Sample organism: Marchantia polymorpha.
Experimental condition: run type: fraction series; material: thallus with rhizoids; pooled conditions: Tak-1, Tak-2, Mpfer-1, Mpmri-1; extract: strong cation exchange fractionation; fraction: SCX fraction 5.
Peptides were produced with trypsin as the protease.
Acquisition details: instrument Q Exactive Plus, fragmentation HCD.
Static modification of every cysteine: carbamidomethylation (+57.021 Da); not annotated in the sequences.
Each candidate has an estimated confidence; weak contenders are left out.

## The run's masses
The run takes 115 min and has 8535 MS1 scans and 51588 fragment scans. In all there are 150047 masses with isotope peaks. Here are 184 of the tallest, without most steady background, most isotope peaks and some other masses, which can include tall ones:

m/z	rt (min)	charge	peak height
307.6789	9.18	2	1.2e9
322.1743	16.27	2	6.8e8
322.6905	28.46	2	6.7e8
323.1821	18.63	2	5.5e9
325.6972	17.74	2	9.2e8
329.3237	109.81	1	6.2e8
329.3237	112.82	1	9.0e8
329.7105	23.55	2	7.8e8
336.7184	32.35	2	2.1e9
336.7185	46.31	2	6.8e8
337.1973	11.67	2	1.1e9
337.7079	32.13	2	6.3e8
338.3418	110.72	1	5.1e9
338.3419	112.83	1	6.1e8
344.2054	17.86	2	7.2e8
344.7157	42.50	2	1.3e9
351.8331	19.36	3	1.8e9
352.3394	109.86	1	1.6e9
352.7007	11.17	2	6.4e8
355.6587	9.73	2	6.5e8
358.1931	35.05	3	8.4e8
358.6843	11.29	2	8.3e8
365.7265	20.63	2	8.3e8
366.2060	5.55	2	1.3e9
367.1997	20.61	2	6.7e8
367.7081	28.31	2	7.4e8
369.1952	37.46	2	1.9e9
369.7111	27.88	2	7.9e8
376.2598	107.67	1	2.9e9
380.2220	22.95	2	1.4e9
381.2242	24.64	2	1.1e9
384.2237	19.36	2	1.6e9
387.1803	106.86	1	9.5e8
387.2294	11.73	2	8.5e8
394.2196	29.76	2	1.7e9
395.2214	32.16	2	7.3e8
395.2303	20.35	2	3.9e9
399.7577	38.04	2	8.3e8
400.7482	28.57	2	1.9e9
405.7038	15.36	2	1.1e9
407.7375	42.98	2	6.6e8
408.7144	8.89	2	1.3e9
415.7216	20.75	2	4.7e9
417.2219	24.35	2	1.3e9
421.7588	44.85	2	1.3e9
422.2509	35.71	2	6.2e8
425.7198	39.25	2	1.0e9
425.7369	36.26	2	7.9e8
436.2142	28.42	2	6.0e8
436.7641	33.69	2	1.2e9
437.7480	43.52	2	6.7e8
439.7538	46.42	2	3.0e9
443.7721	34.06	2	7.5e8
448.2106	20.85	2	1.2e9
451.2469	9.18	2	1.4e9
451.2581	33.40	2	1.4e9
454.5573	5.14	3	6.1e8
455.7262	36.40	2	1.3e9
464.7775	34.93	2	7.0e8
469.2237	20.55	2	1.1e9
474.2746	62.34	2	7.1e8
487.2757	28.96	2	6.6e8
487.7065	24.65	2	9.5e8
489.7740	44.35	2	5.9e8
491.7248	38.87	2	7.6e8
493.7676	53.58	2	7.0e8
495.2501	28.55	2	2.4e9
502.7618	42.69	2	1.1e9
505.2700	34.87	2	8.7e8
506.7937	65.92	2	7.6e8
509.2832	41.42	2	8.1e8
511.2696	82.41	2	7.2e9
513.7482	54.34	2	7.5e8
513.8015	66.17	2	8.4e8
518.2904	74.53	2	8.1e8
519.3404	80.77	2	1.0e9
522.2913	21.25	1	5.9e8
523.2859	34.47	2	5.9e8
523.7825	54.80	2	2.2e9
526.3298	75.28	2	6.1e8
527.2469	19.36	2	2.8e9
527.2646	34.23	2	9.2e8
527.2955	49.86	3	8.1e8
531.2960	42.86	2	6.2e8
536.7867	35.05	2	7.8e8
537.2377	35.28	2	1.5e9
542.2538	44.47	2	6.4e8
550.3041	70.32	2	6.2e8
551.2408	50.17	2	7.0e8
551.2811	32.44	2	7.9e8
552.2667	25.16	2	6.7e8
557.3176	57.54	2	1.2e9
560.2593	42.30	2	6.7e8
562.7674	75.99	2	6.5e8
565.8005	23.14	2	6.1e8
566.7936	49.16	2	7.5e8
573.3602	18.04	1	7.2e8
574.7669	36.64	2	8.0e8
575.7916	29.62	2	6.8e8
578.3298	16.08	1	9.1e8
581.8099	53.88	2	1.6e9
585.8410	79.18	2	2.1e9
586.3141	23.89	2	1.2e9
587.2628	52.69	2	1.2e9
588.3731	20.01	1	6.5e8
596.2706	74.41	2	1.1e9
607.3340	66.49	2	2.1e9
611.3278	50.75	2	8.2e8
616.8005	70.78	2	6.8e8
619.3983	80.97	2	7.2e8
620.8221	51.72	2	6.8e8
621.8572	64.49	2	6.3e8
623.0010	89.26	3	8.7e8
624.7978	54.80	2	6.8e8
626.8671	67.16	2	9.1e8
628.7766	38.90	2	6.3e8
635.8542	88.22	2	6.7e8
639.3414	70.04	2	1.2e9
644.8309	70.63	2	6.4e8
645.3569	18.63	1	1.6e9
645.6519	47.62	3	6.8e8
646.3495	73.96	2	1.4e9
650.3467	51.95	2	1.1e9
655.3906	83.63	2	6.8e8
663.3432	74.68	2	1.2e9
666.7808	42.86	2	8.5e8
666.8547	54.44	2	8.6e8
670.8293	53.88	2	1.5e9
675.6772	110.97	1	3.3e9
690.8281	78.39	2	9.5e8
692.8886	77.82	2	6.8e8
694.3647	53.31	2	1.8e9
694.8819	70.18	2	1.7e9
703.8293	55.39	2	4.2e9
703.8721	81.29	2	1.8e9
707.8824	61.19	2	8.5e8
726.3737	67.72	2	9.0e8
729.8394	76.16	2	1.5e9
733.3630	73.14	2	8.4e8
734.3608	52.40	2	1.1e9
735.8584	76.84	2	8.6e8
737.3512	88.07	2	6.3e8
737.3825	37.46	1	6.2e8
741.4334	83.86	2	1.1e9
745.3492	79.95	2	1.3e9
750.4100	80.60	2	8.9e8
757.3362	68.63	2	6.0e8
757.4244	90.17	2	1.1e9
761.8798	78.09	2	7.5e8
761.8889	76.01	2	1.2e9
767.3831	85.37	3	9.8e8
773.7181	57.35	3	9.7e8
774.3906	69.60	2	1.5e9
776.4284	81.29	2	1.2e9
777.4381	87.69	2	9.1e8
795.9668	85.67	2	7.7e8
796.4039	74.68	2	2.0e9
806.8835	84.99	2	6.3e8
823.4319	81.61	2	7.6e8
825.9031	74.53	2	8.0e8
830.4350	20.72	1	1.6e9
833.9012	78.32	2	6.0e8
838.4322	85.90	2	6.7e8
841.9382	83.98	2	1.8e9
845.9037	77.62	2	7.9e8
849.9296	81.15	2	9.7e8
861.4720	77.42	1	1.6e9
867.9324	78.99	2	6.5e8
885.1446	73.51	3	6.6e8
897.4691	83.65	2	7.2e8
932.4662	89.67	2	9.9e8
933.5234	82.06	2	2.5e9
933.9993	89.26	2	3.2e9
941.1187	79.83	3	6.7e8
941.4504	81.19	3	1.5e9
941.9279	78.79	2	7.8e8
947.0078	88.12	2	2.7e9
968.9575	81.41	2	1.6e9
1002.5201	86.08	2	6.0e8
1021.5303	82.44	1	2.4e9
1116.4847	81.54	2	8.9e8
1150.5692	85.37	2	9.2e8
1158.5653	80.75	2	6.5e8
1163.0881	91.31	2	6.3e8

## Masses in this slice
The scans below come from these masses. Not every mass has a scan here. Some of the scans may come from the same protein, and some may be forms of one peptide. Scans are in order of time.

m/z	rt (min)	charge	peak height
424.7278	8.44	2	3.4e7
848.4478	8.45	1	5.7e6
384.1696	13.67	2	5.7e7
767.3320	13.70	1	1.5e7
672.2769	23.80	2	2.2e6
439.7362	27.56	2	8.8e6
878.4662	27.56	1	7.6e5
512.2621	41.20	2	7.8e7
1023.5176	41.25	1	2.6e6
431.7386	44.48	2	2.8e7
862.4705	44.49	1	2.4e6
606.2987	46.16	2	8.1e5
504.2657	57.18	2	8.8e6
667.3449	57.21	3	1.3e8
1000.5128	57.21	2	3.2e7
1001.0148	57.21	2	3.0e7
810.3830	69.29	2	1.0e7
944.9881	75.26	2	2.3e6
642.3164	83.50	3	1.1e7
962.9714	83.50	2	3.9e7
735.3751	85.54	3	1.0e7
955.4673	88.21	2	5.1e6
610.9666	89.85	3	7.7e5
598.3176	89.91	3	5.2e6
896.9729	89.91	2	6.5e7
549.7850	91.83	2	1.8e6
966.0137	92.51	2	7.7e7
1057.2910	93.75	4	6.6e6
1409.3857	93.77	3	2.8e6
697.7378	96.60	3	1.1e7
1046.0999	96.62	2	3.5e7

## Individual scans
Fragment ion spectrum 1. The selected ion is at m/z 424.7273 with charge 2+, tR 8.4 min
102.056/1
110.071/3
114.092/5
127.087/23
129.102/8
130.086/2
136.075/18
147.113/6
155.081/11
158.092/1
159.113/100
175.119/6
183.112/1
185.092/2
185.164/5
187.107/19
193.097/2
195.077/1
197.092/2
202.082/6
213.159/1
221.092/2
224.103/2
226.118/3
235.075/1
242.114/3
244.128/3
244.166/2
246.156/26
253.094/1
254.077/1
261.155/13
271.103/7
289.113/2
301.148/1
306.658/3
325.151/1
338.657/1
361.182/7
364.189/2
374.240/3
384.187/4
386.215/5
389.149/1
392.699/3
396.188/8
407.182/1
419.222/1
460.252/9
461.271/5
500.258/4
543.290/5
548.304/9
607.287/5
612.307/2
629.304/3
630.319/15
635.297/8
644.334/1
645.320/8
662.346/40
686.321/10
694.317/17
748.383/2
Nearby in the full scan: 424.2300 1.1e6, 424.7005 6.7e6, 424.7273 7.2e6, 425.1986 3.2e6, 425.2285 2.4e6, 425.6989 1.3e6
Match: SVNSSINK
How sure: very high
Fragment annotation:
- y1-H2O, 129.10
- y1-NH3, 130.09
- y1, 147.11
- a2, 159.11
- b2, 187.11
- internal-NS, 202.08
- y2-NH3, 244.13
- y2, 261.16
- internal-NSS-H2O, 271.10
- internal-NSS, 289.11
- b3, 301.15
- y3, 374.24
- y4, 461.27
- y5, 548.30
- y6-H2O, 644.33
- y6-NH3, 645.32
- y6, 662.35
Probably co-isolated: GPSM[Oxidation]VDAR (2+), giving b2 155.08, y1 175.12, b3 242.11, y2 246.16, y3 361.18, b4 389.15, y4 460.25, y5 607.29, y6 694.32

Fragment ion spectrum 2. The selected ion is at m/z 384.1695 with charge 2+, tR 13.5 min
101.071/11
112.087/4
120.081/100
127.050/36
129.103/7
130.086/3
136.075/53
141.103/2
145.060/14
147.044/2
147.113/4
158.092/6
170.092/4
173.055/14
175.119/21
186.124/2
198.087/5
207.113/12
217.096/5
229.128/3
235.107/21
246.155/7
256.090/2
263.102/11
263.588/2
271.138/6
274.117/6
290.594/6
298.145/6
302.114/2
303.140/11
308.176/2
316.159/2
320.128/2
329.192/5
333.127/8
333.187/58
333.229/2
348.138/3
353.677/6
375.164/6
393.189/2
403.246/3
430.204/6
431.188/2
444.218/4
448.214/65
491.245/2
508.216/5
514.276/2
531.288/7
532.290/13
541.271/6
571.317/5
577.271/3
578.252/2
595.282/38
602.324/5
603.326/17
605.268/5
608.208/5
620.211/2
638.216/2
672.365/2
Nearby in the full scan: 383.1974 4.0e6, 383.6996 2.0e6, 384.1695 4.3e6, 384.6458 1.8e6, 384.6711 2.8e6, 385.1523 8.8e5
Match: GDFDSAR
How sure: very high
Fragment annotation:
- imm. R-NH3, 112.09
- imm. F, 120.08
- a2, 145.06
- y1-NH3, 158.09
- b2, 173.06
- y1, 175.12
- y2-NH3, 229.13
- internal-DF-CO, 235.11
- y2, 246.16
- internal-DF, 263.10
- y5(2+), 298.15
- b3-H2O, 302.11
- y3-NH3, 316.16
- y3, 333.19
- parent-H2O(2+), 375.16
- y4-H2O, 430.20
- y4-NH3, 431.19
- y4, 448.21
- y5-H2O, 577.27
- y5-NH3, 578.25
- y5, 595.28

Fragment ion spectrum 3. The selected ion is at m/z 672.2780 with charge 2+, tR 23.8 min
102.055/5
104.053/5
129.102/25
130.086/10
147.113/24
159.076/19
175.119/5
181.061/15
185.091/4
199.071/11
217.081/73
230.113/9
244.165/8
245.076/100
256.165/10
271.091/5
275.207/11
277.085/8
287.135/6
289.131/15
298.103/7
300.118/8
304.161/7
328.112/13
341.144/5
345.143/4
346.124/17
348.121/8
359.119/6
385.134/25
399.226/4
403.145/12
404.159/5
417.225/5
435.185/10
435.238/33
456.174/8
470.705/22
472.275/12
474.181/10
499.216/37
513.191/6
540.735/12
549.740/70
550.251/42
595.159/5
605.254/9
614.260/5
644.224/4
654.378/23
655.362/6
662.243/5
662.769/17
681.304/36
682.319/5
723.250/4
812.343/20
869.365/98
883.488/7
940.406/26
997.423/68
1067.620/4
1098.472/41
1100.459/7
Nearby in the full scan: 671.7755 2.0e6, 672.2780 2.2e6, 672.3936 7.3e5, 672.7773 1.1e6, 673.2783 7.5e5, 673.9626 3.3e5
Match: DETGAGMMDCKK isolated at M+1
How sure: very high
Fragment annotation:
- imm. E, 102.06
- imm. M, 104.05
- y1-H2O, 129.10
- y1-NH3, 130.09
- y1, 147.11
- internal-TG, 159.08
- a2, 217.08
- internal-TGA, 230.11
- b2, 245.08
- y2, 275.21
- internal-TGAG, 287.14
- internal-CK, 289.13
- b3-H2O, 328.11
- b3, 346.12
- b4-H2O, 385.13
- b4, 403.15
- internal-DCK, 404.16
- y3-H2O, 417.23
- y7(2+), 435.19
- y3, 435.24
- b5-H2O, 456.17
- y8(2+), 470.71
- b5, 474.18
- y9(2+), 499.22
- b6-H2O, 513.19
- y10-H2O(2+), 540.74
- y10(2+), 549.74
- y11-H2O(2+), 605.25
- y11(2+), 614.26
- b7, 662.24
- parent-H2O(2+), 662.77
- y5, 681.30
- y6, 812.34
- y7, 869.37
- y8, 940.41
- y9, 997.42
- y10, 1098.47

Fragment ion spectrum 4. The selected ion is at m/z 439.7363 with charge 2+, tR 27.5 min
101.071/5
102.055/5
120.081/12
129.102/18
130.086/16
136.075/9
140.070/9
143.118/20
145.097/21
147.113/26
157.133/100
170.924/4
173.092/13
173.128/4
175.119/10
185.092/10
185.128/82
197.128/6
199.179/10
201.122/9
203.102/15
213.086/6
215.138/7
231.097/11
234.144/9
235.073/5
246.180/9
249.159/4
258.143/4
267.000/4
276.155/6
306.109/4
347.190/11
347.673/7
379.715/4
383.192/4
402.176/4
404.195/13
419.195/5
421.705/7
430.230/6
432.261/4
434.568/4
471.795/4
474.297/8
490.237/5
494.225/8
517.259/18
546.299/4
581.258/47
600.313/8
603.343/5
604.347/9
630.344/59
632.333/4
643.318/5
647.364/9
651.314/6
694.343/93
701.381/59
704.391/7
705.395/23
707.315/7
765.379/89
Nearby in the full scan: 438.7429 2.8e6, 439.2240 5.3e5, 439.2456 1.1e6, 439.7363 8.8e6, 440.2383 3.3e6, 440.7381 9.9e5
Match: IALSM[Oxidation]AEK
How sure: very high
Fragment annotation:
- imm. E, 102.06
- y1-H2O, 129.10
- y1-NH3, 130.09
- y1, 147.11
- a2, 157.13
- internal-LS-CO, 173.13
- b2, 185.13
- internal-LS, 201.12
- internal-SM[Oxidation], 235.07
- y2-H2O, 258.14
- y2, 276.16
- internal-SM[Oxidation]A, 306.11
- y3, 347.19
- y6(2+), 347.67
- y7(2+), 383.19
- internal-ALSM[Oxidation], 419.20
- y4-CH4SO, 430.23
- y4, 494.23
- y5-CH4SO, 517.26
- y5, 581.26
- y6-CH4SO, 630.34
- y6, 694.34
- y7-CH4SO, 701.38
- y7, 765.38

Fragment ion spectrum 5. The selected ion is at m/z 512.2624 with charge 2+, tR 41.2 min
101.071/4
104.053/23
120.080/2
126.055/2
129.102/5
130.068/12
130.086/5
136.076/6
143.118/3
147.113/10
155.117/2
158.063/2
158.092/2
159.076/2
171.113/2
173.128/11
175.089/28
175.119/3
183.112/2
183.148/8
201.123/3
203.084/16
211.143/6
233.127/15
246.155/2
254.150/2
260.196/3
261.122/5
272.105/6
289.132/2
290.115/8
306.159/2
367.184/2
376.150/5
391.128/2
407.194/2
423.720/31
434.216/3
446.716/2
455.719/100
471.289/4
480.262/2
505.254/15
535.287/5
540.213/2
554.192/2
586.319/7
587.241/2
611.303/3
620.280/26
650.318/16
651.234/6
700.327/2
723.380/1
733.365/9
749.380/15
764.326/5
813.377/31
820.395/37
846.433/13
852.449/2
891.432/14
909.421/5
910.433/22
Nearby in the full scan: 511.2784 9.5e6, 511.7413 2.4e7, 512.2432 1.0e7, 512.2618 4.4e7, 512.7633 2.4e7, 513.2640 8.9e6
Match: IPYDM[Oxidation]QIK
How sure: very high
Fragment annotation:
- imm. Q, 101.07
- imm. M, 104.05
- y1-H2O, 129.10
- y1-NH3, 130.09
- imm. Y, 136.08
- y1, 147.11
- a2, 183.15
- b2, 211.14
- internal-PY-CO, 233.13
- y2, 260.20
- internal-PY, 261.12
- internal-PYD, 376.15
- internal-DM[Oxidation]Q, 391.13
- y6(2+), 407.19
- y7-CH4SO(2+), 423.72
- y7-H2O(2+), 446.72
- y7(2+), 455.72
- y4-CH4SO, 471.29
- parent-CH4SO(2+), 480.26
- y4, 535.29
- internal-YDM[Oxidation]Q, 554.19
- y5-CH4SO, 586.32
- y5, 650.32
- b6-CH4SO, 700.33
- y6-CH4SO, 749.38
- b6, 764.33
- y6, 813.38
- y7-CH4SO, 846.43
- y7, 910.43
Probably co-isolated: MASIDAQMR (2+), giving y1 175.12, b2 203.08, b3 290.12, y2 306.16, y3 434.22, y4 505.25, y5 620.28, y6 733.37, y7 820.40, y8 891.43

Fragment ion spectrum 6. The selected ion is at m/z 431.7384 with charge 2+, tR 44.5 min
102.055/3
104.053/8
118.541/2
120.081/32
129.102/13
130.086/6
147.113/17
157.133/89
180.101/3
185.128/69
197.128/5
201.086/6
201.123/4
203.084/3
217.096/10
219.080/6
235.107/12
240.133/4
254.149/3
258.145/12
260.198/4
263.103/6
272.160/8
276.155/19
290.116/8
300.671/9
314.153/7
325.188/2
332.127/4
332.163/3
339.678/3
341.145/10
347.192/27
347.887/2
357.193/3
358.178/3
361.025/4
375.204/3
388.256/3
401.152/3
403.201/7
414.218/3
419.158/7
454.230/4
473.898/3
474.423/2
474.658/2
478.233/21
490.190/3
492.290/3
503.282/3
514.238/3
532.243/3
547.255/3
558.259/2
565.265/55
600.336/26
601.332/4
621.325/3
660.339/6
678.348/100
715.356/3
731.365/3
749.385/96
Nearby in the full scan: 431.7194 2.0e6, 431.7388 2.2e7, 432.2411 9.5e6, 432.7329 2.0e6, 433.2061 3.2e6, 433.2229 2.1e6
Relative to scan 4, the neutral mass is about 16.00 Da lighter. The peaks in common include scan 4's b2, y1, y2 and y3. Moved by the same mass, divided by the ion's charge: scan 4's y4 to 478.23, y5 to 565.27, y6 to 678.35, y6(2+) to 339.68, y7 to 749.39.
Match: IALSMAEK
How sure: very high
Fragment annotation:
- imm. E, 102.06
- imm. M, 104.05
- y1-H2O, 129.10
- y1-NH3, 130.09
- y1, 147.11
- a2, 157.13
- b2, 185.13
- internal-AE, 201.09
- internal-LS, 201.12
- internal-MA, 203.08
- internal-SM, 219.08
- internal-ALS-H2O, 254.15
- y2-H2O, 258.15
- internal-ALS, 272.16
- y2, 276.16
- internal-SMA, 290.12
- internal-LSM-H2O, 314.15
- internal-MAE, 332.13
- internal-LSM, 332.16
- y6(2+), 339.68
- y3, 347.19
- internal-ALSM, 403.20
- internal-SMAE, 419.16
- y4, 478.23
- y5-H2O, 547.26
- y5, 565.27
- y6-H2O, 660.34
- y6, 678.35
- y7, 749.39

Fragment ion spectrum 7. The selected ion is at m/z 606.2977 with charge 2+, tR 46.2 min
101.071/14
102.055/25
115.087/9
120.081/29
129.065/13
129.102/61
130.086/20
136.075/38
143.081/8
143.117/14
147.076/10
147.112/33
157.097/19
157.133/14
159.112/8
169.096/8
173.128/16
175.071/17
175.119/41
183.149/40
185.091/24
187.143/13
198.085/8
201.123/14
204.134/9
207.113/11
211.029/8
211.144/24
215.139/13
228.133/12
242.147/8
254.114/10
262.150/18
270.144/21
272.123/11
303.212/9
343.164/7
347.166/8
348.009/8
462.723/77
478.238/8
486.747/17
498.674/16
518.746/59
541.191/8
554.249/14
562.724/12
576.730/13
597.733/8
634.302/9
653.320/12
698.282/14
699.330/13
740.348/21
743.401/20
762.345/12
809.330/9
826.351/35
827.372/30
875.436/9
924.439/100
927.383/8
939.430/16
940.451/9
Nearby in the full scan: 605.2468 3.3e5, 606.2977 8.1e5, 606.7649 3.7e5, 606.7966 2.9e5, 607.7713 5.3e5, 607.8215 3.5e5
Match: SSLPSSVYESR
How sure: high
Fragment annotation:
- imm. E, 102.06
- imm. Y, 136.08
- a2, 147.08
- b2, 175.07
- y1, 175.12
- internal-PSS-H2O, 254.11
- y2, 262.15
- b3-H2O, 270.14
- internal-PSS, 272.12
- y8(2+), 462.72
- y4, 554.25
- y5, 653.32
- y6, 740.35
- y8, 924.44

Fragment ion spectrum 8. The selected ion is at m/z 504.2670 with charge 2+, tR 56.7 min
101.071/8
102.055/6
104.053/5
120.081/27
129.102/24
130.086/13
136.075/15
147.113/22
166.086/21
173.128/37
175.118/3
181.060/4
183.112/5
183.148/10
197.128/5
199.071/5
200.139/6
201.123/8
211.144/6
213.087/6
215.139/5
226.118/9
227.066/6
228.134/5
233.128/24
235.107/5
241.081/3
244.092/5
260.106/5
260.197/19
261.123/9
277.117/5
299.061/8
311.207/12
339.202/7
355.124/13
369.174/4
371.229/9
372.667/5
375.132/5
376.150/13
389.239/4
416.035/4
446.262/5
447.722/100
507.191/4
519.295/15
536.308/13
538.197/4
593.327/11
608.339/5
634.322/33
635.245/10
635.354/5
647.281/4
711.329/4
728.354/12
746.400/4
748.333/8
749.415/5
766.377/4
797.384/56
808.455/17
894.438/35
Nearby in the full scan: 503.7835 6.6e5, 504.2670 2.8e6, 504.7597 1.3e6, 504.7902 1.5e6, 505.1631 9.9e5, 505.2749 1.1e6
Compared with scan 5, the neutral mass is about 15.99 Da lighter. Shared peaks include that scan's b2, y1 and y2. Moved by the same mass: scan 5's b6 to 748.33, y4 to 519.30, y5 to 634.32, y6 to 797.38, y7 to 894.44.
Match: IPYDMQIK
How sure: very high
Fragment annotation:
- imm. Q, 101.07
- imm. M, 104.05
- y1-H2O, 129.10
- y1-NH3, 130.09
- imm. Y, 136.08
- y1, 147.11
- a2, 183.15
- b2, 211.14
- internal-PY-CO, 233.13
- internal-MQ, 260.11
- y2, 260.20
- internal-PY, 261.12
- y3-NH3, 371.23
- internal-DMQ, 375.13
- internal-PYD, 376.15
- y7(2+), 447.72
- internal-PYDM, 507.19
- y4, 519.30
- internal-YDMQ, 538.20
- y5, 634.32
- internal-PYDMQ, 635.25
- b6, 748.33
- y6, 797.38
- y7, 894.44

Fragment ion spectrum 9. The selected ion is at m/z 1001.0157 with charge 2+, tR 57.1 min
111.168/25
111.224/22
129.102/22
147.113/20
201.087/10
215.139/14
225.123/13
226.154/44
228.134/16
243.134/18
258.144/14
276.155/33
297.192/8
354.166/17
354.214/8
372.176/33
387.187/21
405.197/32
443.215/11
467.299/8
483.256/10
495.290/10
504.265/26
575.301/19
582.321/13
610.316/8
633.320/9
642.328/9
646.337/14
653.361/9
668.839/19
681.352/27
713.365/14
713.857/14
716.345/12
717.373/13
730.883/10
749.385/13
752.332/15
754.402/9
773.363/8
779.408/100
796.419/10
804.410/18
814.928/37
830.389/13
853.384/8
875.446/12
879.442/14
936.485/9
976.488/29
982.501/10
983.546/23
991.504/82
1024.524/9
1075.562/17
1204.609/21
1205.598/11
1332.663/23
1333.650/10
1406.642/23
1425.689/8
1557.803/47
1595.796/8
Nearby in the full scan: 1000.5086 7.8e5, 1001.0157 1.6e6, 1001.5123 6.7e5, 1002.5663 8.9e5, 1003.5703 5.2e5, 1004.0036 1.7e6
Match: ELEAPKQEVTASAAAVEEK isolated at M+1
How sure: very high
Fragment annotation:
- y1-H2O, 129.10
- y1, 147.11
- internal-EA, 201.09
- a2, 215.14
- b2-H2O, 225.12
- internal-PK, 226.15
- b2, 243.13
- y2-H2O, 258.14
- y2, 276.16
- internal-APK, 297.19
- b3-H2O, 354.17
- internal-PKQ, 354.21
- b3, 372.18
- y3-H2O, 387.19
- y3, 405.20
- b4, 443.22
- internal-PKQE, 483.26
- y4, 504.27
- y5, 575.30
- internal-PKQEV, 582.32
- b12-H2O(2+), 633.32
- b12(2+), 642.33
- y6, 646.34
- b13-H2O(2+), 668.84
- b14(2+), 713.37
- y7, 717.37
- y14(2+), 730.88
- y15(2+), 779.41
- b7, 796.42
- y8, 804.41
- y16(2+), 814.93
- y9, 875.45
- y17(2+), 879.44
- y10, 976.49
- parent-H2O(2+), 991.50
- b9, 1024.52
- y11, 1075.56
- y12, 1204.61
- y13, 1332.66
- y15, 1557.80

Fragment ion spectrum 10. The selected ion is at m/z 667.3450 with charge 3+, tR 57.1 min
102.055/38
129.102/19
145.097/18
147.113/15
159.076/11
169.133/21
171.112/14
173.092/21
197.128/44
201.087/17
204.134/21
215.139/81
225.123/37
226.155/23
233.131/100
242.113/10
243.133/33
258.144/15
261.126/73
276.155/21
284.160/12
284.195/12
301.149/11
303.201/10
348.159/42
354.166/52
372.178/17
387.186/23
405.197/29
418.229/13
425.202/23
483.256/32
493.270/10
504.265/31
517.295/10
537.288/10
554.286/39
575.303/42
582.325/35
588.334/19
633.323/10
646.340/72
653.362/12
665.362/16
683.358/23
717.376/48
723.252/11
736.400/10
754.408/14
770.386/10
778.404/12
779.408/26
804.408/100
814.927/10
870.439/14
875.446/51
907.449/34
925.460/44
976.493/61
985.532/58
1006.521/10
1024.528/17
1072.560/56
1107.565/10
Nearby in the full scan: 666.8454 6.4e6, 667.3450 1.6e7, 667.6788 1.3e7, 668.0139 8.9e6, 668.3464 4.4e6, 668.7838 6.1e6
Match: ELEAPKQEVTASAAAVEEK
How sure: very high
Fragment annotation:
- a1, 102.06
- y1-H2O, 129.10
- internal-TA-CO, 145.10
- y1, 147.11
- internal-AS, 159.08
- internal-AV, 171.11
- internal-TA, 173.09
- internal-EA, 201.09
- a2, 215.14
- b2-H2O, 225.12
- internal-PK, 226.16
- b2, 243.13
- y2-H2O, 258.14
- y2, 276.16
- internal-ASAA, 301.15
- b3-H2O, 354.17
- b3, 372.18
- y3-H2O, 387.19
- y3, 405.20
- b4-H2O, 425.20
- internal-PKQE, 483.26
- y4, 504.27
- b10-H2O(2+), 554.29
- y5, 575.30
- internal-PKQEV, 582.33
- b12-H2O(2+), 633.32
- y6, 646.34
- y7, 717.38
- b7-H2O, 778.40
- y15(2+), 779.41
- y8, 804.41
- y16(2+), 814.93
- y17-H2O(2+), 870.44
- y9, 875.45
- b8-H2O, 907.45
- b8, 925.46
- y10, 976.49
- b9-H2O, 1006.52
- b9, 1024.53
- b10-H2O, 1107.57

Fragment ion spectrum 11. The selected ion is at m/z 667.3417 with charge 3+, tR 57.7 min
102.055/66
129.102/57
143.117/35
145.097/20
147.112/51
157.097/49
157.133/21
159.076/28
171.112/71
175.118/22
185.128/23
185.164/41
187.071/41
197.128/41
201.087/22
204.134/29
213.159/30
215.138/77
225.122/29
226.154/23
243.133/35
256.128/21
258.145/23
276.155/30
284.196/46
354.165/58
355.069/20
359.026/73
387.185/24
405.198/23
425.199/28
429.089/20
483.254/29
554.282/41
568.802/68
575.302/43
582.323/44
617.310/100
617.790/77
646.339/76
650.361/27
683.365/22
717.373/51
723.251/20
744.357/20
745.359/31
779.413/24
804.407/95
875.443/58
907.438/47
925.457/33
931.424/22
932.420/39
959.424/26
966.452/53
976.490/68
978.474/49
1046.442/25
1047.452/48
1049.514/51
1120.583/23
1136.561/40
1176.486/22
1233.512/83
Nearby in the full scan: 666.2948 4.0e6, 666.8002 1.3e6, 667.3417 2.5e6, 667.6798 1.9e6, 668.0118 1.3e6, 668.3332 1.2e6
Same precursor as scan 10. The peaks in common include scan 10's y3, y5, y6, y7, y8, y9, y10 and y15(2+).
Match: ELEAPKQEVTASAAAVEEK
How sure: very high
Fragment annotation:
- a1, 102.06
- y1-H2O, 129.10
- y1, 147.11
- a2, 215.14
- b2-H2O, 225.12
- b2, 243.13
- y2-H2O, 258.15
- y2, 276.16
- b3-H2O, 354.17
- y3-H2O, 387.19
- y3, 405.20
- b4-H2O, 425.20
- internal-PKQE, 483.25
- b10-H2O(2+), 554.28
- y5, 575.30
- internal-PKQEV, 582.32
- y6, 646.34
- y7, 717.37
- y15(2+), 779.41
- y8, 804.41
- y9, 875.44
- b8, 925.46
- y10, 976.49

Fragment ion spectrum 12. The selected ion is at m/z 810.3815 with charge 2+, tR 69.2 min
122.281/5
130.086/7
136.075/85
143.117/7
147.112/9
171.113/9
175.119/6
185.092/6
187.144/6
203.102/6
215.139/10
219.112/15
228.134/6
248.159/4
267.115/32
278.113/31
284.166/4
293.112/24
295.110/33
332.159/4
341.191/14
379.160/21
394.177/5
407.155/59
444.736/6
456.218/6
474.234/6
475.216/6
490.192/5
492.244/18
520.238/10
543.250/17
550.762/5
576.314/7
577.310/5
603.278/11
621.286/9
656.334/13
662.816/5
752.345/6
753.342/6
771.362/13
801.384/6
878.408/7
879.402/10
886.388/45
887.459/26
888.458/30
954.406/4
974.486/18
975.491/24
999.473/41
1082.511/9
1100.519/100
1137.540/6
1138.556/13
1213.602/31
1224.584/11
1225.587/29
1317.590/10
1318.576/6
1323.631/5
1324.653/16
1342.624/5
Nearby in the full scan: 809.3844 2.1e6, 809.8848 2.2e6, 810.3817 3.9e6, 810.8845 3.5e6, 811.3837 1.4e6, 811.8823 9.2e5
Match: GGYEITIDDISDGHK
How sure: very high
Fragment annotation:
- y1-NH3, 130.09
- imm. Y, 136.08
- y1, 147.11
- internal-IT-CO, 187.14
- internal-IT, 215.14
- b3, 278.11
- internal-YE, 293.11
- y3, 341.19
- a4, 379.16
- b4, 407.16
- y4, 456.22
- a5, 492.24
- b5, 520.24
- y5, 543.25
- y10(2+), 550.76
- b6-H2O, 603.28
- b6, 621.29
- y6, 656.33
- y12-H2O(2+), 662.82
- y7, 771.36
- y8, 886.39
- y9, 999.47
- y10-H2O, 1082.51
- y10, 1100.52
- y11, 1213.60
- b13-H2O, 1318.58

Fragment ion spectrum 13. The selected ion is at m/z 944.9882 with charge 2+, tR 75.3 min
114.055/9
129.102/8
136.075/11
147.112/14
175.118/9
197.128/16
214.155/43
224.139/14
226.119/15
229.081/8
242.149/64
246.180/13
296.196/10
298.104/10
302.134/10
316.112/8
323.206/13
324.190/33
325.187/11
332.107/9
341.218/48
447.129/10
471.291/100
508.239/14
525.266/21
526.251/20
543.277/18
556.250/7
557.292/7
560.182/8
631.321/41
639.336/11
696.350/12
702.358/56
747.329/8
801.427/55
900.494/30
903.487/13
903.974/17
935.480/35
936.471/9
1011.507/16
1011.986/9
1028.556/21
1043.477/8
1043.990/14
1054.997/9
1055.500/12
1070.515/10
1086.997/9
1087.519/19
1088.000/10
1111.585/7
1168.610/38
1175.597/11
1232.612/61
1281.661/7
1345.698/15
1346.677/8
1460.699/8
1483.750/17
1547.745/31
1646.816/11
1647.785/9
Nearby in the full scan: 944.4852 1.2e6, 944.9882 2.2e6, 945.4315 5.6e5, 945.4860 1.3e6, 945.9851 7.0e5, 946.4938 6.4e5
Match: QLVSDIGM[Oxidation]QVVACPQVK isolated at M+1
How sure: very high
Fragment annotation:
- y1-H2O, 129.10
- y1, 147.11
- a2, 214.16
- b2-H2O, 224.14
- internal-PQ, 226.12
- b2, 242.15
- y2, 246.18
- internal-VSD, 302.13
- b3-H2O, 323.21
- b3-NH3, 324.19
- internal-PQV, 325.19
- b3, 341.22
- y4, 471.29
- b5-H2O, 525.27
- b5-NH3, 526.25
- b5, 543.28
- y5, 631.32
- b6-NH3, 639.34
- b7-NH3, 696.35
- y6, 702.36
- y7, 801.43
- y8, 900.49
- parent-H2O(2+), 935.48
- y9, 1028.56
- b10-NH3, 1070.52
- y10-CH4SO, 1111.59
- b11-H2O, 1168.61
- y10, 1175.60
- y11, 1232.61
- y12, 1345.70
- y14-CH4SO, 1483.75
- y14, 1547.75
- y15, 1646.82

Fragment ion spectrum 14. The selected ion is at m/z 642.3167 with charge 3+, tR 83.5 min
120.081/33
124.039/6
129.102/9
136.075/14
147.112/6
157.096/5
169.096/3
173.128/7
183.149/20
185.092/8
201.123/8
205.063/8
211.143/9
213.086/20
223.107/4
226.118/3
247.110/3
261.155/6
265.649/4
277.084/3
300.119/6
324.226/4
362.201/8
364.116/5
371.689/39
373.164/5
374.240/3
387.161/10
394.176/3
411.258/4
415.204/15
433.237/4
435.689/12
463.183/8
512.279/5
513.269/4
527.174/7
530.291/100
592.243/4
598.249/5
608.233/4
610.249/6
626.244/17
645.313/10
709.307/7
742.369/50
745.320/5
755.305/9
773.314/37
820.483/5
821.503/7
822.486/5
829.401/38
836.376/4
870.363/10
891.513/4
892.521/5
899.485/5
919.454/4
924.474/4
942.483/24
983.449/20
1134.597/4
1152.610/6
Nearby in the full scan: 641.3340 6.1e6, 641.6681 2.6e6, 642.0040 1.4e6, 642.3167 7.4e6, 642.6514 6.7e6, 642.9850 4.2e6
Match: YSEM[Oxidation]VFPILSPDPATNK
How sure: very high
Fragment annotation:
- imm. F, 120.08
- y1-H2O, 129.10
- imm. Y, 136.08
- y1, 147.11
- internal-SP-CO, 157.10
- internal-PA, 169.10
- internal-LS-CO, 173.13
- internal-PI-CO, 183.15
- internal-SP, 185.09
- internal-LS, 201.12
- internal-PI, 211.14
- internal-PD, 213.09
- a2, 223.11
- internal-M[Oxidation]V, 247.11
- y2, 261.16
- y5(2+), 265.65
- internal-EM[Oxidation], 277.08
- internal-SPD, 300.12
- internal-PIL, 324.23
- y3, 362.20
- internal-SEM[Oxidation], 364.12
- y7(2+), 371.69
- internal-M[Oxidation]VF, 394.18
- internal-PILS, 411.26
- y8(2+), 415.20
- y4, 433.24
- b4-CH4SO, 463.18
- y5-H2O, 512.28
- y5-NH3, 513.27
- b4, 527.17
- y5, 530.29
- a5, 598.25
- b5-H2O, 608.23
- b5, 626.24
- y6, 645.31
- y7, 742.37
- a6, 745.32
- b6-H2O, 755.31
- b6, 773.31
- y8, 829.40
- b7, 870.36
- b8-CH4SO, 919.45
- y9-H2O, 924.47
- y9, 942.48
- b8, 983.45
- y11, 1152.61

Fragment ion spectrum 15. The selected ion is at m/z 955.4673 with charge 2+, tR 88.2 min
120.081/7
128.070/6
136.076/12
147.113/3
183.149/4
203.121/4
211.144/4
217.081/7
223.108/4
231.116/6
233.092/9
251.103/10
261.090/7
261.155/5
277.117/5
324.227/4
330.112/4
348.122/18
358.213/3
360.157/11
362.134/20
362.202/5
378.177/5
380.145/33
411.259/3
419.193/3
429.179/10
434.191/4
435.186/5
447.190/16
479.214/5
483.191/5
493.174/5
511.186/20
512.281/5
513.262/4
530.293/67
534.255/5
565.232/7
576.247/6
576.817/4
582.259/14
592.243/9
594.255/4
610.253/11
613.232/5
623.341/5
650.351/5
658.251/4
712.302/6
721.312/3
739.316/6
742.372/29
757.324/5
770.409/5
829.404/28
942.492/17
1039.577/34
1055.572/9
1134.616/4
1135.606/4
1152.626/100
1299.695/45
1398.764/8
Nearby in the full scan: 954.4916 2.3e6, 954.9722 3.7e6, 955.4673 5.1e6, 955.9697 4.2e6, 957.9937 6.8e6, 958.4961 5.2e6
Match: YSEMVFPILSPDPATNK isolated at M+1
How sure: high
Fragment annotation:
- imm. F, 120.08
- imm. Y, 136.08
- y1, 147.11
- internal-PI-CO, 183.15
- internal-MV-CO, 203.12
- internal-PI, 211.14
- internal-SE, 217.08
- a2, 223.11
- internal-MV, 231.12
- b2-H2O, 233.09
- b2, 251.10
- internal-EM, 261.09
- y2, 261.16
- internal-PIL, 324.23
- internal-SEM-H2O, 330.11
- internal-SEM, 348.12
- internal-FPI, 358.21
- internal-EMV, 360.16
- b3-H2O, 362.13
- y3, 362.20
- b3, 380.15
- internal-PILS, 411.26
- internal-SEMV, 447.19
- a4, 483.19
- b4-H2O, 493.17
- b4, 511.19
- y5-H2O, 512.28
- y5-NH3, 513.26
- y5, 530.29
- y11(2+), 576.82
- a5, 582.26
- b5-H2O, 592.24
- b5, 610.25
- internal-PILSPD, 623.34
- y12(2+), 650.35
- b6-H2O, 739.32
- y7, 742.37
- b6, 757.32
- y8, 829.40
- y9, 942.49
- y10, 1055.57
- y11-H2O, 1134.62
- y11-NH3, 1135.61
- y11, 1152.63
- y12, 1299.70
- y13, 1398.76

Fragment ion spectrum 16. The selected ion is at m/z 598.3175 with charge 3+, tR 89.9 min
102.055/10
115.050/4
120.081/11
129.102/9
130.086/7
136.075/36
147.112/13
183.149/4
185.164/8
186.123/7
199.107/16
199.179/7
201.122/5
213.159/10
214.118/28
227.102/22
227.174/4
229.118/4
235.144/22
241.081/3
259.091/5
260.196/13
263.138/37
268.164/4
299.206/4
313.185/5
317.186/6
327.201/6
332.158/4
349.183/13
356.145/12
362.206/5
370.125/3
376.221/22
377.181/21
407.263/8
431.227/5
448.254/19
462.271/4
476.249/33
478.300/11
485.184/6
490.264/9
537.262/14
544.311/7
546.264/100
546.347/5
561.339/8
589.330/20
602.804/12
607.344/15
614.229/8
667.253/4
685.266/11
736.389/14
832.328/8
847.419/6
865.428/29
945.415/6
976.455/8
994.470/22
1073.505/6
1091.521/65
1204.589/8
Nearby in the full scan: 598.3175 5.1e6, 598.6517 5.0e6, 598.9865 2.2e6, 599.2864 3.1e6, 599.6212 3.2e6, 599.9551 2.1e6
Match: GGVYVILPEEEEAFLK
How sure: very high
Fragment annotation:
- imm. E, 102.06
- b2, 115.05
- imm. F, 120.08
- y1-H2O, 129.10
- y1-NH3, 130.09
- imm. Y, 136.08
- y1, 147.11
- internal-VI-CO, 185.16
- a3, 186.12
- internal-PE-CO, 199.11
- internal-IL-CO, 199.18
- internal-VI, 213.16
- b3, 214.12
- internal-PE, 227.10
- internal-IL, 227.17
- internal-VY-CO, 235.14
- internal-EE-H2O, 241.08
- internal-EE, 259.09
- y2, 260.20
- internal-VY, 263.14
- a4, 349.18
- internal-PEE, 356.15
- internal-VYV, 362.21
- internal-YVI, 376.22
- b4, 377.18
- y3, 407.26
- a5, 448.25
- b5, 476.25
- y4, 478.30
- internal-PEEE, 485.18
- y9-H2O(2+), 537.26
- y9(2+), 546.26
- a6, 561.34
- b6, 589.33
- y10(2+), 602.80
- y5, 607.34
- internal-PEEEE, 614.23
- internal-PEEEEA, 685.27
- y6, 736.39
- y7-H2O, 847.42
- y7, 865.43
- y8-H2O, 976.46
- y8, 994.47
- y9-H2O, 1073.51
- y9, 1091.52

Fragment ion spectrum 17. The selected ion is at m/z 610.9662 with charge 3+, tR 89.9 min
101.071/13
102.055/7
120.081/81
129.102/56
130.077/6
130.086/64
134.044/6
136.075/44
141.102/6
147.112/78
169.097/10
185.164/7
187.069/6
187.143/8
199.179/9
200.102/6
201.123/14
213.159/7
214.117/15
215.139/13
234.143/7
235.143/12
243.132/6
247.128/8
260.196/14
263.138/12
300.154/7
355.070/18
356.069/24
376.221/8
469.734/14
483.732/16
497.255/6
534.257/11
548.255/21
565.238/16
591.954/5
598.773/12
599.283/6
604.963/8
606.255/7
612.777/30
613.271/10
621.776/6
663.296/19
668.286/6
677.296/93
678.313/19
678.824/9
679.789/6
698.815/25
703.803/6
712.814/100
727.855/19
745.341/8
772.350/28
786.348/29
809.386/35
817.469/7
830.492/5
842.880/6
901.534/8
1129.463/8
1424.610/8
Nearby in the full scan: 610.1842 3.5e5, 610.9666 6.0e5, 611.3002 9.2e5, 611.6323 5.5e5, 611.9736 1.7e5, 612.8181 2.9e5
Relative to scan 16, this peptide measures about 37.95 Da heavier. Recurring here: scan 16's b3, y1 and y2. Moved by the same mass, divided by the ion's charge: scan 16's y9 to 1129.46, y9(2+) to 565.24, y10(2+) to 621.78.
Match: GGVYVILPEEEEAFLK with a calcium ion in place of two protons (+37.947 Da) (unlocalised)
How sure: high
Fragment annotation:
- imm. E, 102.06
- imm. F, 120.08
- y1-H2O, 129.10
- y1-NH3, 130.09
- imm. Y, 136.08
- y1, 147.11
- b3, 214.12
- y2, 260.20
- internal-YVI, 376.22
- y9(2+), 565.24
- y15(3+), 591.95
- parent-H2O(3+), 604.96
- y10-H2O(2+), 612.78
- y10-NH3(2+), 613.27
- y10(2+), 621.78
- y11(2+), 678.31
- y12(2+), 727.86
- y13(2+), 809.39
- y9, 1129.46
- b13, 1424.61

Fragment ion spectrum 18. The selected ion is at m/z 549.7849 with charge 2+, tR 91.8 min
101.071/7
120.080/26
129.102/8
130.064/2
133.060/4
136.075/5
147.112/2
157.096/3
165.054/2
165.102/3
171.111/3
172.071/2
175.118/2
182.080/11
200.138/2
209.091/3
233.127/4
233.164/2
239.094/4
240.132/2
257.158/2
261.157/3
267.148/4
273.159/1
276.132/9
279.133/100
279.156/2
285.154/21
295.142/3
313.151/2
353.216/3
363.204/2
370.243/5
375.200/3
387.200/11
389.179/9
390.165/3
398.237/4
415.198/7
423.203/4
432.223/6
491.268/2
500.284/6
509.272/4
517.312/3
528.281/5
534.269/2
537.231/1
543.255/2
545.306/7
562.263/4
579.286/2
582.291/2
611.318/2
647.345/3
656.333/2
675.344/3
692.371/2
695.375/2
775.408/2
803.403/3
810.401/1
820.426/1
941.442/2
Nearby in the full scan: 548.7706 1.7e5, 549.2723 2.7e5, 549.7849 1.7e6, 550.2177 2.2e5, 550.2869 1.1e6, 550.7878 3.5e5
Match: IGNLFFQPY
How sure: very high
Fragment annotation:
- imm. Q, 101.07
- imm. F, 120.08
- imm. Y, 136.08
- b2, 171.11
- internal-GN, 172.07
- y1, 182.08
- internal-LF-CO, 233.16
- a3, 257.16
- internal-LF, 261.16
- internal-FF-CO, 267.15
- internal-FQ, 276.13
- y2, 279.13
- b3, 285.15
- internal-FF, 295.14
- a4, 370.24
- internal-NLF, 375.20
- y3-H2O, 389.18
- y3-NH3, 390.17
- b4, 398.24
- internal-FFQ, 423.20
- internal-GNLF, 432.22
- a5, 517.31
- b5-NH3, 528.28
- y4-NH3, 537.23
- b5, 545.31
- b6-NH3, 675.34
- b6, 692.37
- b7-NH3, 803.40
- b7, 820.43

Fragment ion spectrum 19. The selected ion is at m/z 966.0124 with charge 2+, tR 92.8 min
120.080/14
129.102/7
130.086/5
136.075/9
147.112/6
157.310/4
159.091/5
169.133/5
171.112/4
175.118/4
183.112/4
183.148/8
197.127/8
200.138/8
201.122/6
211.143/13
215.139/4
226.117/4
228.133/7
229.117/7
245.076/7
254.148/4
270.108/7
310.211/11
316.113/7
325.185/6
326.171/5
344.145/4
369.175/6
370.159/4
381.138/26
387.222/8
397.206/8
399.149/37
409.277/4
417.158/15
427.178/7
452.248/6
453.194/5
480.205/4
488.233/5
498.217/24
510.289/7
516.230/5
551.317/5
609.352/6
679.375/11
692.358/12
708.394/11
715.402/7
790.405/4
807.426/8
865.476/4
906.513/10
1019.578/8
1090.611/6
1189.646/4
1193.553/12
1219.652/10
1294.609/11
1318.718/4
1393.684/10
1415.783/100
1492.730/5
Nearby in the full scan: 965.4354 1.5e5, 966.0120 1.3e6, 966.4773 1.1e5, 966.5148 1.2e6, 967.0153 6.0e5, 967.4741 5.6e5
Match: EDATVPVEALVQGAVFTGK
How sure: very high
Fragment annotation:
- imm. F, 120.08
- y1-H2O, 129.10
- y1-NH3, 130.09
- y1, 147.11
- internal-VP-CO, 169.13
- internal-AV, 171.11
- internal-TV-H2O, 183.11
- internal-VP, 197.13
- internal-TV, 201.12
- internal-VE, 229.12
- b2, 245.08
- b3, 316.11
- internal-PVE, 326.17
- internal-PVEA, 397.21
- b4-H2O, 399.15
- b4, 417.16
- y4, 452.25
- a5, 488.23
- b5-H2O, 498.22
- y10(2+), 510.29
- b5, 516.23
- y5, 551.32
- y7, 679.38
- y14(2+), 708.39
- y8-NH3, 790.41
- y8, 807.43
- y9, 906.51
- y10, 1019.58
- y11, 1090.61
- y12, 1219.65
- y13, 1318.72
- y14, 1415.78
Probably co-isolated: NLPIVVTPSQLEEEFSK (2+), giving b2 228.13, b3 325.19, y10 1193.55, y11 1294.61, y12 1393.68

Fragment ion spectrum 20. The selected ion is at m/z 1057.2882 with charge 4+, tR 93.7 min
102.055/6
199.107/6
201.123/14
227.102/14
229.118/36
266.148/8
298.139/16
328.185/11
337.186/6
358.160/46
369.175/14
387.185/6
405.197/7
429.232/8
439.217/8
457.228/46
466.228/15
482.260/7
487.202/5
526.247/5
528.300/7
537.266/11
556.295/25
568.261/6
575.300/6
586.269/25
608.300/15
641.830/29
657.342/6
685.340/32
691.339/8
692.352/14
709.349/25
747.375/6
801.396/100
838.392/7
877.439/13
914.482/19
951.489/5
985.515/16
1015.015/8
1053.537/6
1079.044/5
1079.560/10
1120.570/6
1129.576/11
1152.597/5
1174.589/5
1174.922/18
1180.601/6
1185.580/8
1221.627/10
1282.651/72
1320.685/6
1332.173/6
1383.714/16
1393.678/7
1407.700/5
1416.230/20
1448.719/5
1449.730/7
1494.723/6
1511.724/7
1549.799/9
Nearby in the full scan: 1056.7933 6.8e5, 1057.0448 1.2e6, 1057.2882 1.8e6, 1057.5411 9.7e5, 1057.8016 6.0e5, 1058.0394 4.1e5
Match: VEEVVEPPAAEAATPAPVEEKVEELVQTPEAAIPEAVEEK isolated at M+2
How sure: high
Fragment annotation:
- imm. E, 102.06
- internal-TP, 199.11
- a2, 201.12
- internal-EP, 227.10
- b2, 229.12
- internal-PPA, 266.15
- internal-PEA, 298.14
- internal-EVV, 328.19
- internal-PPAA, 337.19
- b3, 358.16
- internal-PAAE, 369.18
- y3-H2O, 387.19
- y3, 405.20
- a4, 429.23
- b4-H2O, 439.22
- b4, 457.23
- internal-PPAAE, 466.23
- internal-PEAAI, 482.26
- internal-PEAVE, 526.25
- a5, 528.30
- internal-PPAAEA, 537.27
- b5, 556.30
- y5, 575.30
- y12(2+), 641.83
- a6, 657.34
- b6, 685.34
- y13(2+), 692.35
- y14-H2O(2+), 747.38
- y7, 801.40
- y8, 914.48
- y9, 985.52
- y34(3+), 1180.60
- y11, 1185.58
- y12, 1282.65
- y24(2+), 1332.17
- y13, 1383.71
- b14, 1393.68
- y26-NH3(2+), 1407.70
- y26(2+), 1416.23
- y14-NH3, 1494.72

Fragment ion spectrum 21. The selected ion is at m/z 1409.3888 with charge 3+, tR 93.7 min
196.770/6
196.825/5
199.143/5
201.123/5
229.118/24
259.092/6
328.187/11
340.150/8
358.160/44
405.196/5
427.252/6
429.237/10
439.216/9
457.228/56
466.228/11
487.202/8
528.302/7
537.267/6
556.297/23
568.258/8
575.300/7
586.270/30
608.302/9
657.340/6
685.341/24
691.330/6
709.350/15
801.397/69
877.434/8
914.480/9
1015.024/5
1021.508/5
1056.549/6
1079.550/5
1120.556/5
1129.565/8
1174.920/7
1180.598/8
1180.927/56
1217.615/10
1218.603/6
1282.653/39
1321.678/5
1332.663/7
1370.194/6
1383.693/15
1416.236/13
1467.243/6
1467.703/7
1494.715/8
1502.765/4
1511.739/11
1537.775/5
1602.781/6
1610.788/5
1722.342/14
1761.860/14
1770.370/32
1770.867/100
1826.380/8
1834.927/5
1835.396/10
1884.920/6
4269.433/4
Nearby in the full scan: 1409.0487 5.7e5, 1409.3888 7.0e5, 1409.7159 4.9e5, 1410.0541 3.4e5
Match: VEEVVEPPAAEAATPAPVEEKVEELVQTPEAAIPEAVEEK isolated at M+2
How sure: moderate
Other candidates: VEEVVEPPAAEAATPAPVEEKVEELVQ[Deamidated]TPEAAIPEAVEEK isolated at M+1, very low
Fragment annotation (top candidate):
- internal-VV, 199.14
- a2, 201.12
- b2, 229.12
- internal-EE, 259.09
- internal-EVV, 328.19
- b3-H2O, 340.15
- b3, 358.16
- y3, 405.20
- b4-H2O, 439.22
- b4, 457.23
- internal-PPAAE, 466.23
- a5, 528.30
- internal-PPAAEA, 537.27
- b5, 556.30
- y5, 575.30
- a6, 657.34
- b6, 685.34
- y7, 801.40
- y8, 914.48
- b10, 1021.51
- y10, 1056.55
- y12, 1282.65
- y13, 1383.69
- y26(2+), 1416.24
- y14-NH3, 1494.72
- y14, 1511.74
- y29(2+), 1537.78
- y34-NH3(2+), 1761.86
- y34(2+), 1770.37
- y34(2+) isotope, 1770.87
- y35-NH3(2+), 1826.38
- y35(2+), 1834.93

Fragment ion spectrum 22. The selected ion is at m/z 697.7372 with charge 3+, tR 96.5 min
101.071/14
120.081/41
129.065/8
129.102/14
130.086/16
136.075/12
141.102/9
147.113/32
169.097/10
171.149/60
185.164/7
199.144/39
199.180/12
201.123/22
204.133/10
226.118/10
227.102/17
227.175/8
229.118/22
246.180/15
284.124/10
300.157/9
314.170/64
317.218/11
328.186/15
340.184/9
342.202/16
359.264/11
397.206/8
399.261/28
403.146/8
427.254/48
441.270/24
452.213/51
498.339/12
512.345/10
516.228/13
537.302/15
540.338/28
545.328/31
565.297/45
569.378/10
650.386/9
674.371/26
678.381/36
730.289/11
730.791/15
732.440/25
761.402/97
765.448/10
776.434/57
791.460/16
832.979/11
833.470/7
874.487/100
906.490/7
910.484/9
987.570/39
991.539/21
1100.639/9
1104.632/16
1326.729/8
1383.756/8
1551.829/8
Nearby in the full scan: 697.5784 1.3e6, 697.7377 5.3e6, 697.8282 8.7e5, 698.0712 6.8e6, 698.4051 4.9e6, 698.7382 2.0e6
Match: VVDILPAGPELIISEGELVK
How sure: very high
Fragment annotation:
- internal-AG-CO, 101.07
- internal-AG, 129.07
- y1-H2O, 129.10
- y1-NH3, 130.09
- internal-PA-CO, 141.10
- y1, 147.11
- internal-PA, 169.10
- a2, 171.15
- b2, 199.14
- internal-IL-CO, 199.18
- internal-IS, 201.12
- internal-PAG, 226.12
- internal-PE, 227.10
- internal-IL, 227.18
- internal-DI, 229.12
- y2, 246.18
- internal-GPE, 284.12
- internal-GEL, 300.16
- b3, 314.17
- internal-VDI, 328.19
- internal-PEL, 340.18
- internal-DIL, 342.20
- y3, 359.26
- internal-GPEL, 397.21
- a4, 399.26
- internal-SEGE, 403.15
- b4, 427.25
- internal-VDIL, 441.27
- internal-PAGPE, 452.21
- a5, 512.35
- b5, 540.34
- y5, 545.33
- internal-PAGPEL, 565.30
- y6, 674.37
- y7, 761.40
- b8, 765.45
- y15(2+), 776.43
- y16(2+), 832.98
- y8, 874.49
- y9, 987.57
- b10, 991.54
- b11, 1104.63

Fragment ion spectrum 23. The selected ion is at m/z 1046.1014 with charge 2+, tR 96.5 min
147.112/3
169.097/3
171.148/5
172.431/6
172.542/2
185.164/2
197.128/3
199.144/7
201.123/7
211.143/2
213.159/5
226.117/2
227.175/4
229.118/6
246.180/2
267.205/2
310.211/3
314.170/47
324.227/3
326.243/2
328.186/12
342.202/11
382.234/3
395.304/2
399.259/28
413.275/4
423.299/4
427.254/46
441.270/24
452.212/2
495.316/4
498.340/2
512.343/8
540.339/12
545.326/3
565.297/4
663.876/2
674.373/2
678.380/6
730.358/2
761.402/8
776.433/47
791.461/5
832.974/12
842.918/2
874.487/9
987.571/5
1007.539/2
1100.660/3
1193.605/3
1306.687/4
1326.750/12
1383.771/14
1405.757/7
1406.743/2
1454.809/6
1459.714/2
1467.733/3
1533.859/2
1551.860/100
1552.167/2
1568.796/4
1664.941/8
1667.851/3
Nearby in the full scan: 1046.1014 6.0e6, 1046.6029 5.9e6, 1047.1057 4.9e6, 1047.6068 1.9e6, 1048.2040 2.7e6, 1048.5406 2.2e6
Same neutral mass as scan 22, in a different charge state and at about the same time. Recurring here: that scan's y2, y5, y6, y7, y8, y9, y15(2+) and y16(2+).
Match: VVDILPAGPELIISEGELVK
How sure: very high
Fragment annotation:
- y1, 147.11
- internal-PA, 169.10
- a2, 171.15
- internal-LV-CO, 185.16
- b2, 199.14
- internal-IS, 201.12
- internal-LP, 211.14
- internal-LV, 213.16
- internal-PAG, 226.12
- internal-IL, 227.18
- internal-DI, 229.12
- y2, 246.18
- b3, 314.17
- internal-ILP, 324.23
- internal-VDI, 328.19
- internal-DIL, 342.20
- a4, 399.26
- b4, 427.25
- internal-VDIL, 441.27
- internal-PAGPE, 452.21
- a5, 512.34
- b5, 540.34
- y5, 545.33
- internal-PAGPEL, 565.30
- y12(2+), 663.88
- y6, 674.37
- y7, 761.40
- y15(2+), 776.43
- y16(2+), 832.97
- y8, 874.49
- y9, 987.57
- y10, 1100.66
- y12, 1326.75
- y13, 1383.77
- y14, 1454.81
- y15-H2O, 1533.86
- y15, 1551.86
- y16, 1664.94

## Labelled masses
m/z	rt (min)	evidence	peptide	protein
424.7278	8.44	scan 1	SVNSSINK	EFTS
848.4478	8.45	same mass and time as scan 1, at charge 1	SVNSSINK	EFTS
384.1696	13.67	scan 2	GDFDSAR	EFTS
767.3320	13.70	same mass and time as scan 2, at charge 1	GDFDSAR	EFTS
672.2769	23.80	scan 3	DETGAGMMDCKK isolated at M+1	EFTS
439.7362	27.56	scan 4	IALSM[Oxidation]AEK	EFTS
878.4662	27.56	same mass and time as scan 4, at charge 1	IALSM[Oxidation]AEK	EFTS
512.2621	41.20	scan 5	IPYDM[Oxidation]QIK	petA
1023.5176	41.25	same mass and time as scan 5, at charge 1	IPYDM[Oxidation]QIK	petA
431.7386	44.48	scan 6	IALSMAEK	EFTS
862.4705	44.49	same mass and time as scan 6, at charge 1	IALSMAEK	EFTS
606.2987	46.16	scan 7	SSLPSSVYESR	EFTS
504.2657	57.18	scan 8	IPYDMQIK	petA
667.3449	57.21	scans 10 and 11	ELEAPKQEVTASAAAVEEK	EFTS
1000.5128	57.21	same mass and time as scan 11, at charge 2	ELEAPKQEVTASAAAVEEK	EFTS
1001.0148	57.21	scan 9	ELEAPKQEVTASAAAVEEK isolated at M+1	EFTS
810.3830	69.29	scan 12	GGYEITIDDISDGHK	petA
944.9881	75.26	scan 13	QLVSDIGM[Oxidation]QVVACPQVK isolated at M+1	EFTS
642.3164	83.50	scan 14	YSEM[Oxidation]VFPILSPDPATNK	petA
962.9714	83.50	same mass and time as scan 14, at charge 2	YSEM[Oxidation]VFPILSPDPATNK	petA
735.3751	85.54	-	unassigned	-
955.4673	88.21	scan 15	YSEMVFPILSPDPATNK isolated at M+1	petA
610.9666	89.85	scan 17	GGVYVILPEEEEAFLK, carrying a calcium ion in place of two protons (+37.947 Da) at an undetermined site	EFTS
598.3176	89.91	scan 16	GGVYVILPEEEEAFLK	EFTS
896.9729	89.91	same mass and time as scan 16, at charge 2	GGVYVILPEEEEAFLK	EFTS
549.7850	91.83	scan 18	IGNLFFQPY	petA
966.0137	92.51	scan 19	EDATVPVEALVQGAVFTGK	EFTS
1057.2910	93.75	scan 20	VEEVVEPPAAEAATPAPVEEKVEELVQTPEAAIPEAVEEK isolated at M+2	EFTS
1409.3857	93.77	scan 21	VEEVVEPPAAEAATPAPVEEKVEELVQTPEAAIPEAVEEK isolated at M+2 (uncertain)	EFTS
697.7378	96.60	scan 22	VVDILPAGPELIISEGELVK	a variant or close relative of petA
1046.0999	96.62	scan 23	VVDILPAGPELIISEGELVK	a variant or close relative of petA

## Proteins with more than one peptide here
- Scans 1, 2, 3, 4, 6, 7, 9, 10, 11, 13, 16, 17, 19, 20 and 21: 10 peptides of Elongation factor Ts, mitochondrial (EFTS, A0A176WAV9). These scans cover residues 139-149, 229-247, 305-312, 383-398, 444-451, 861-900, 966-984, 998-1009, 1016-1022 and 1076-1092 of its 1456 residues.
- Scans 5, 8, 12, 14, 15, 18, 22 and 23: 5 peptides of Cytochrome f (petA, P06246) or of its close relatives.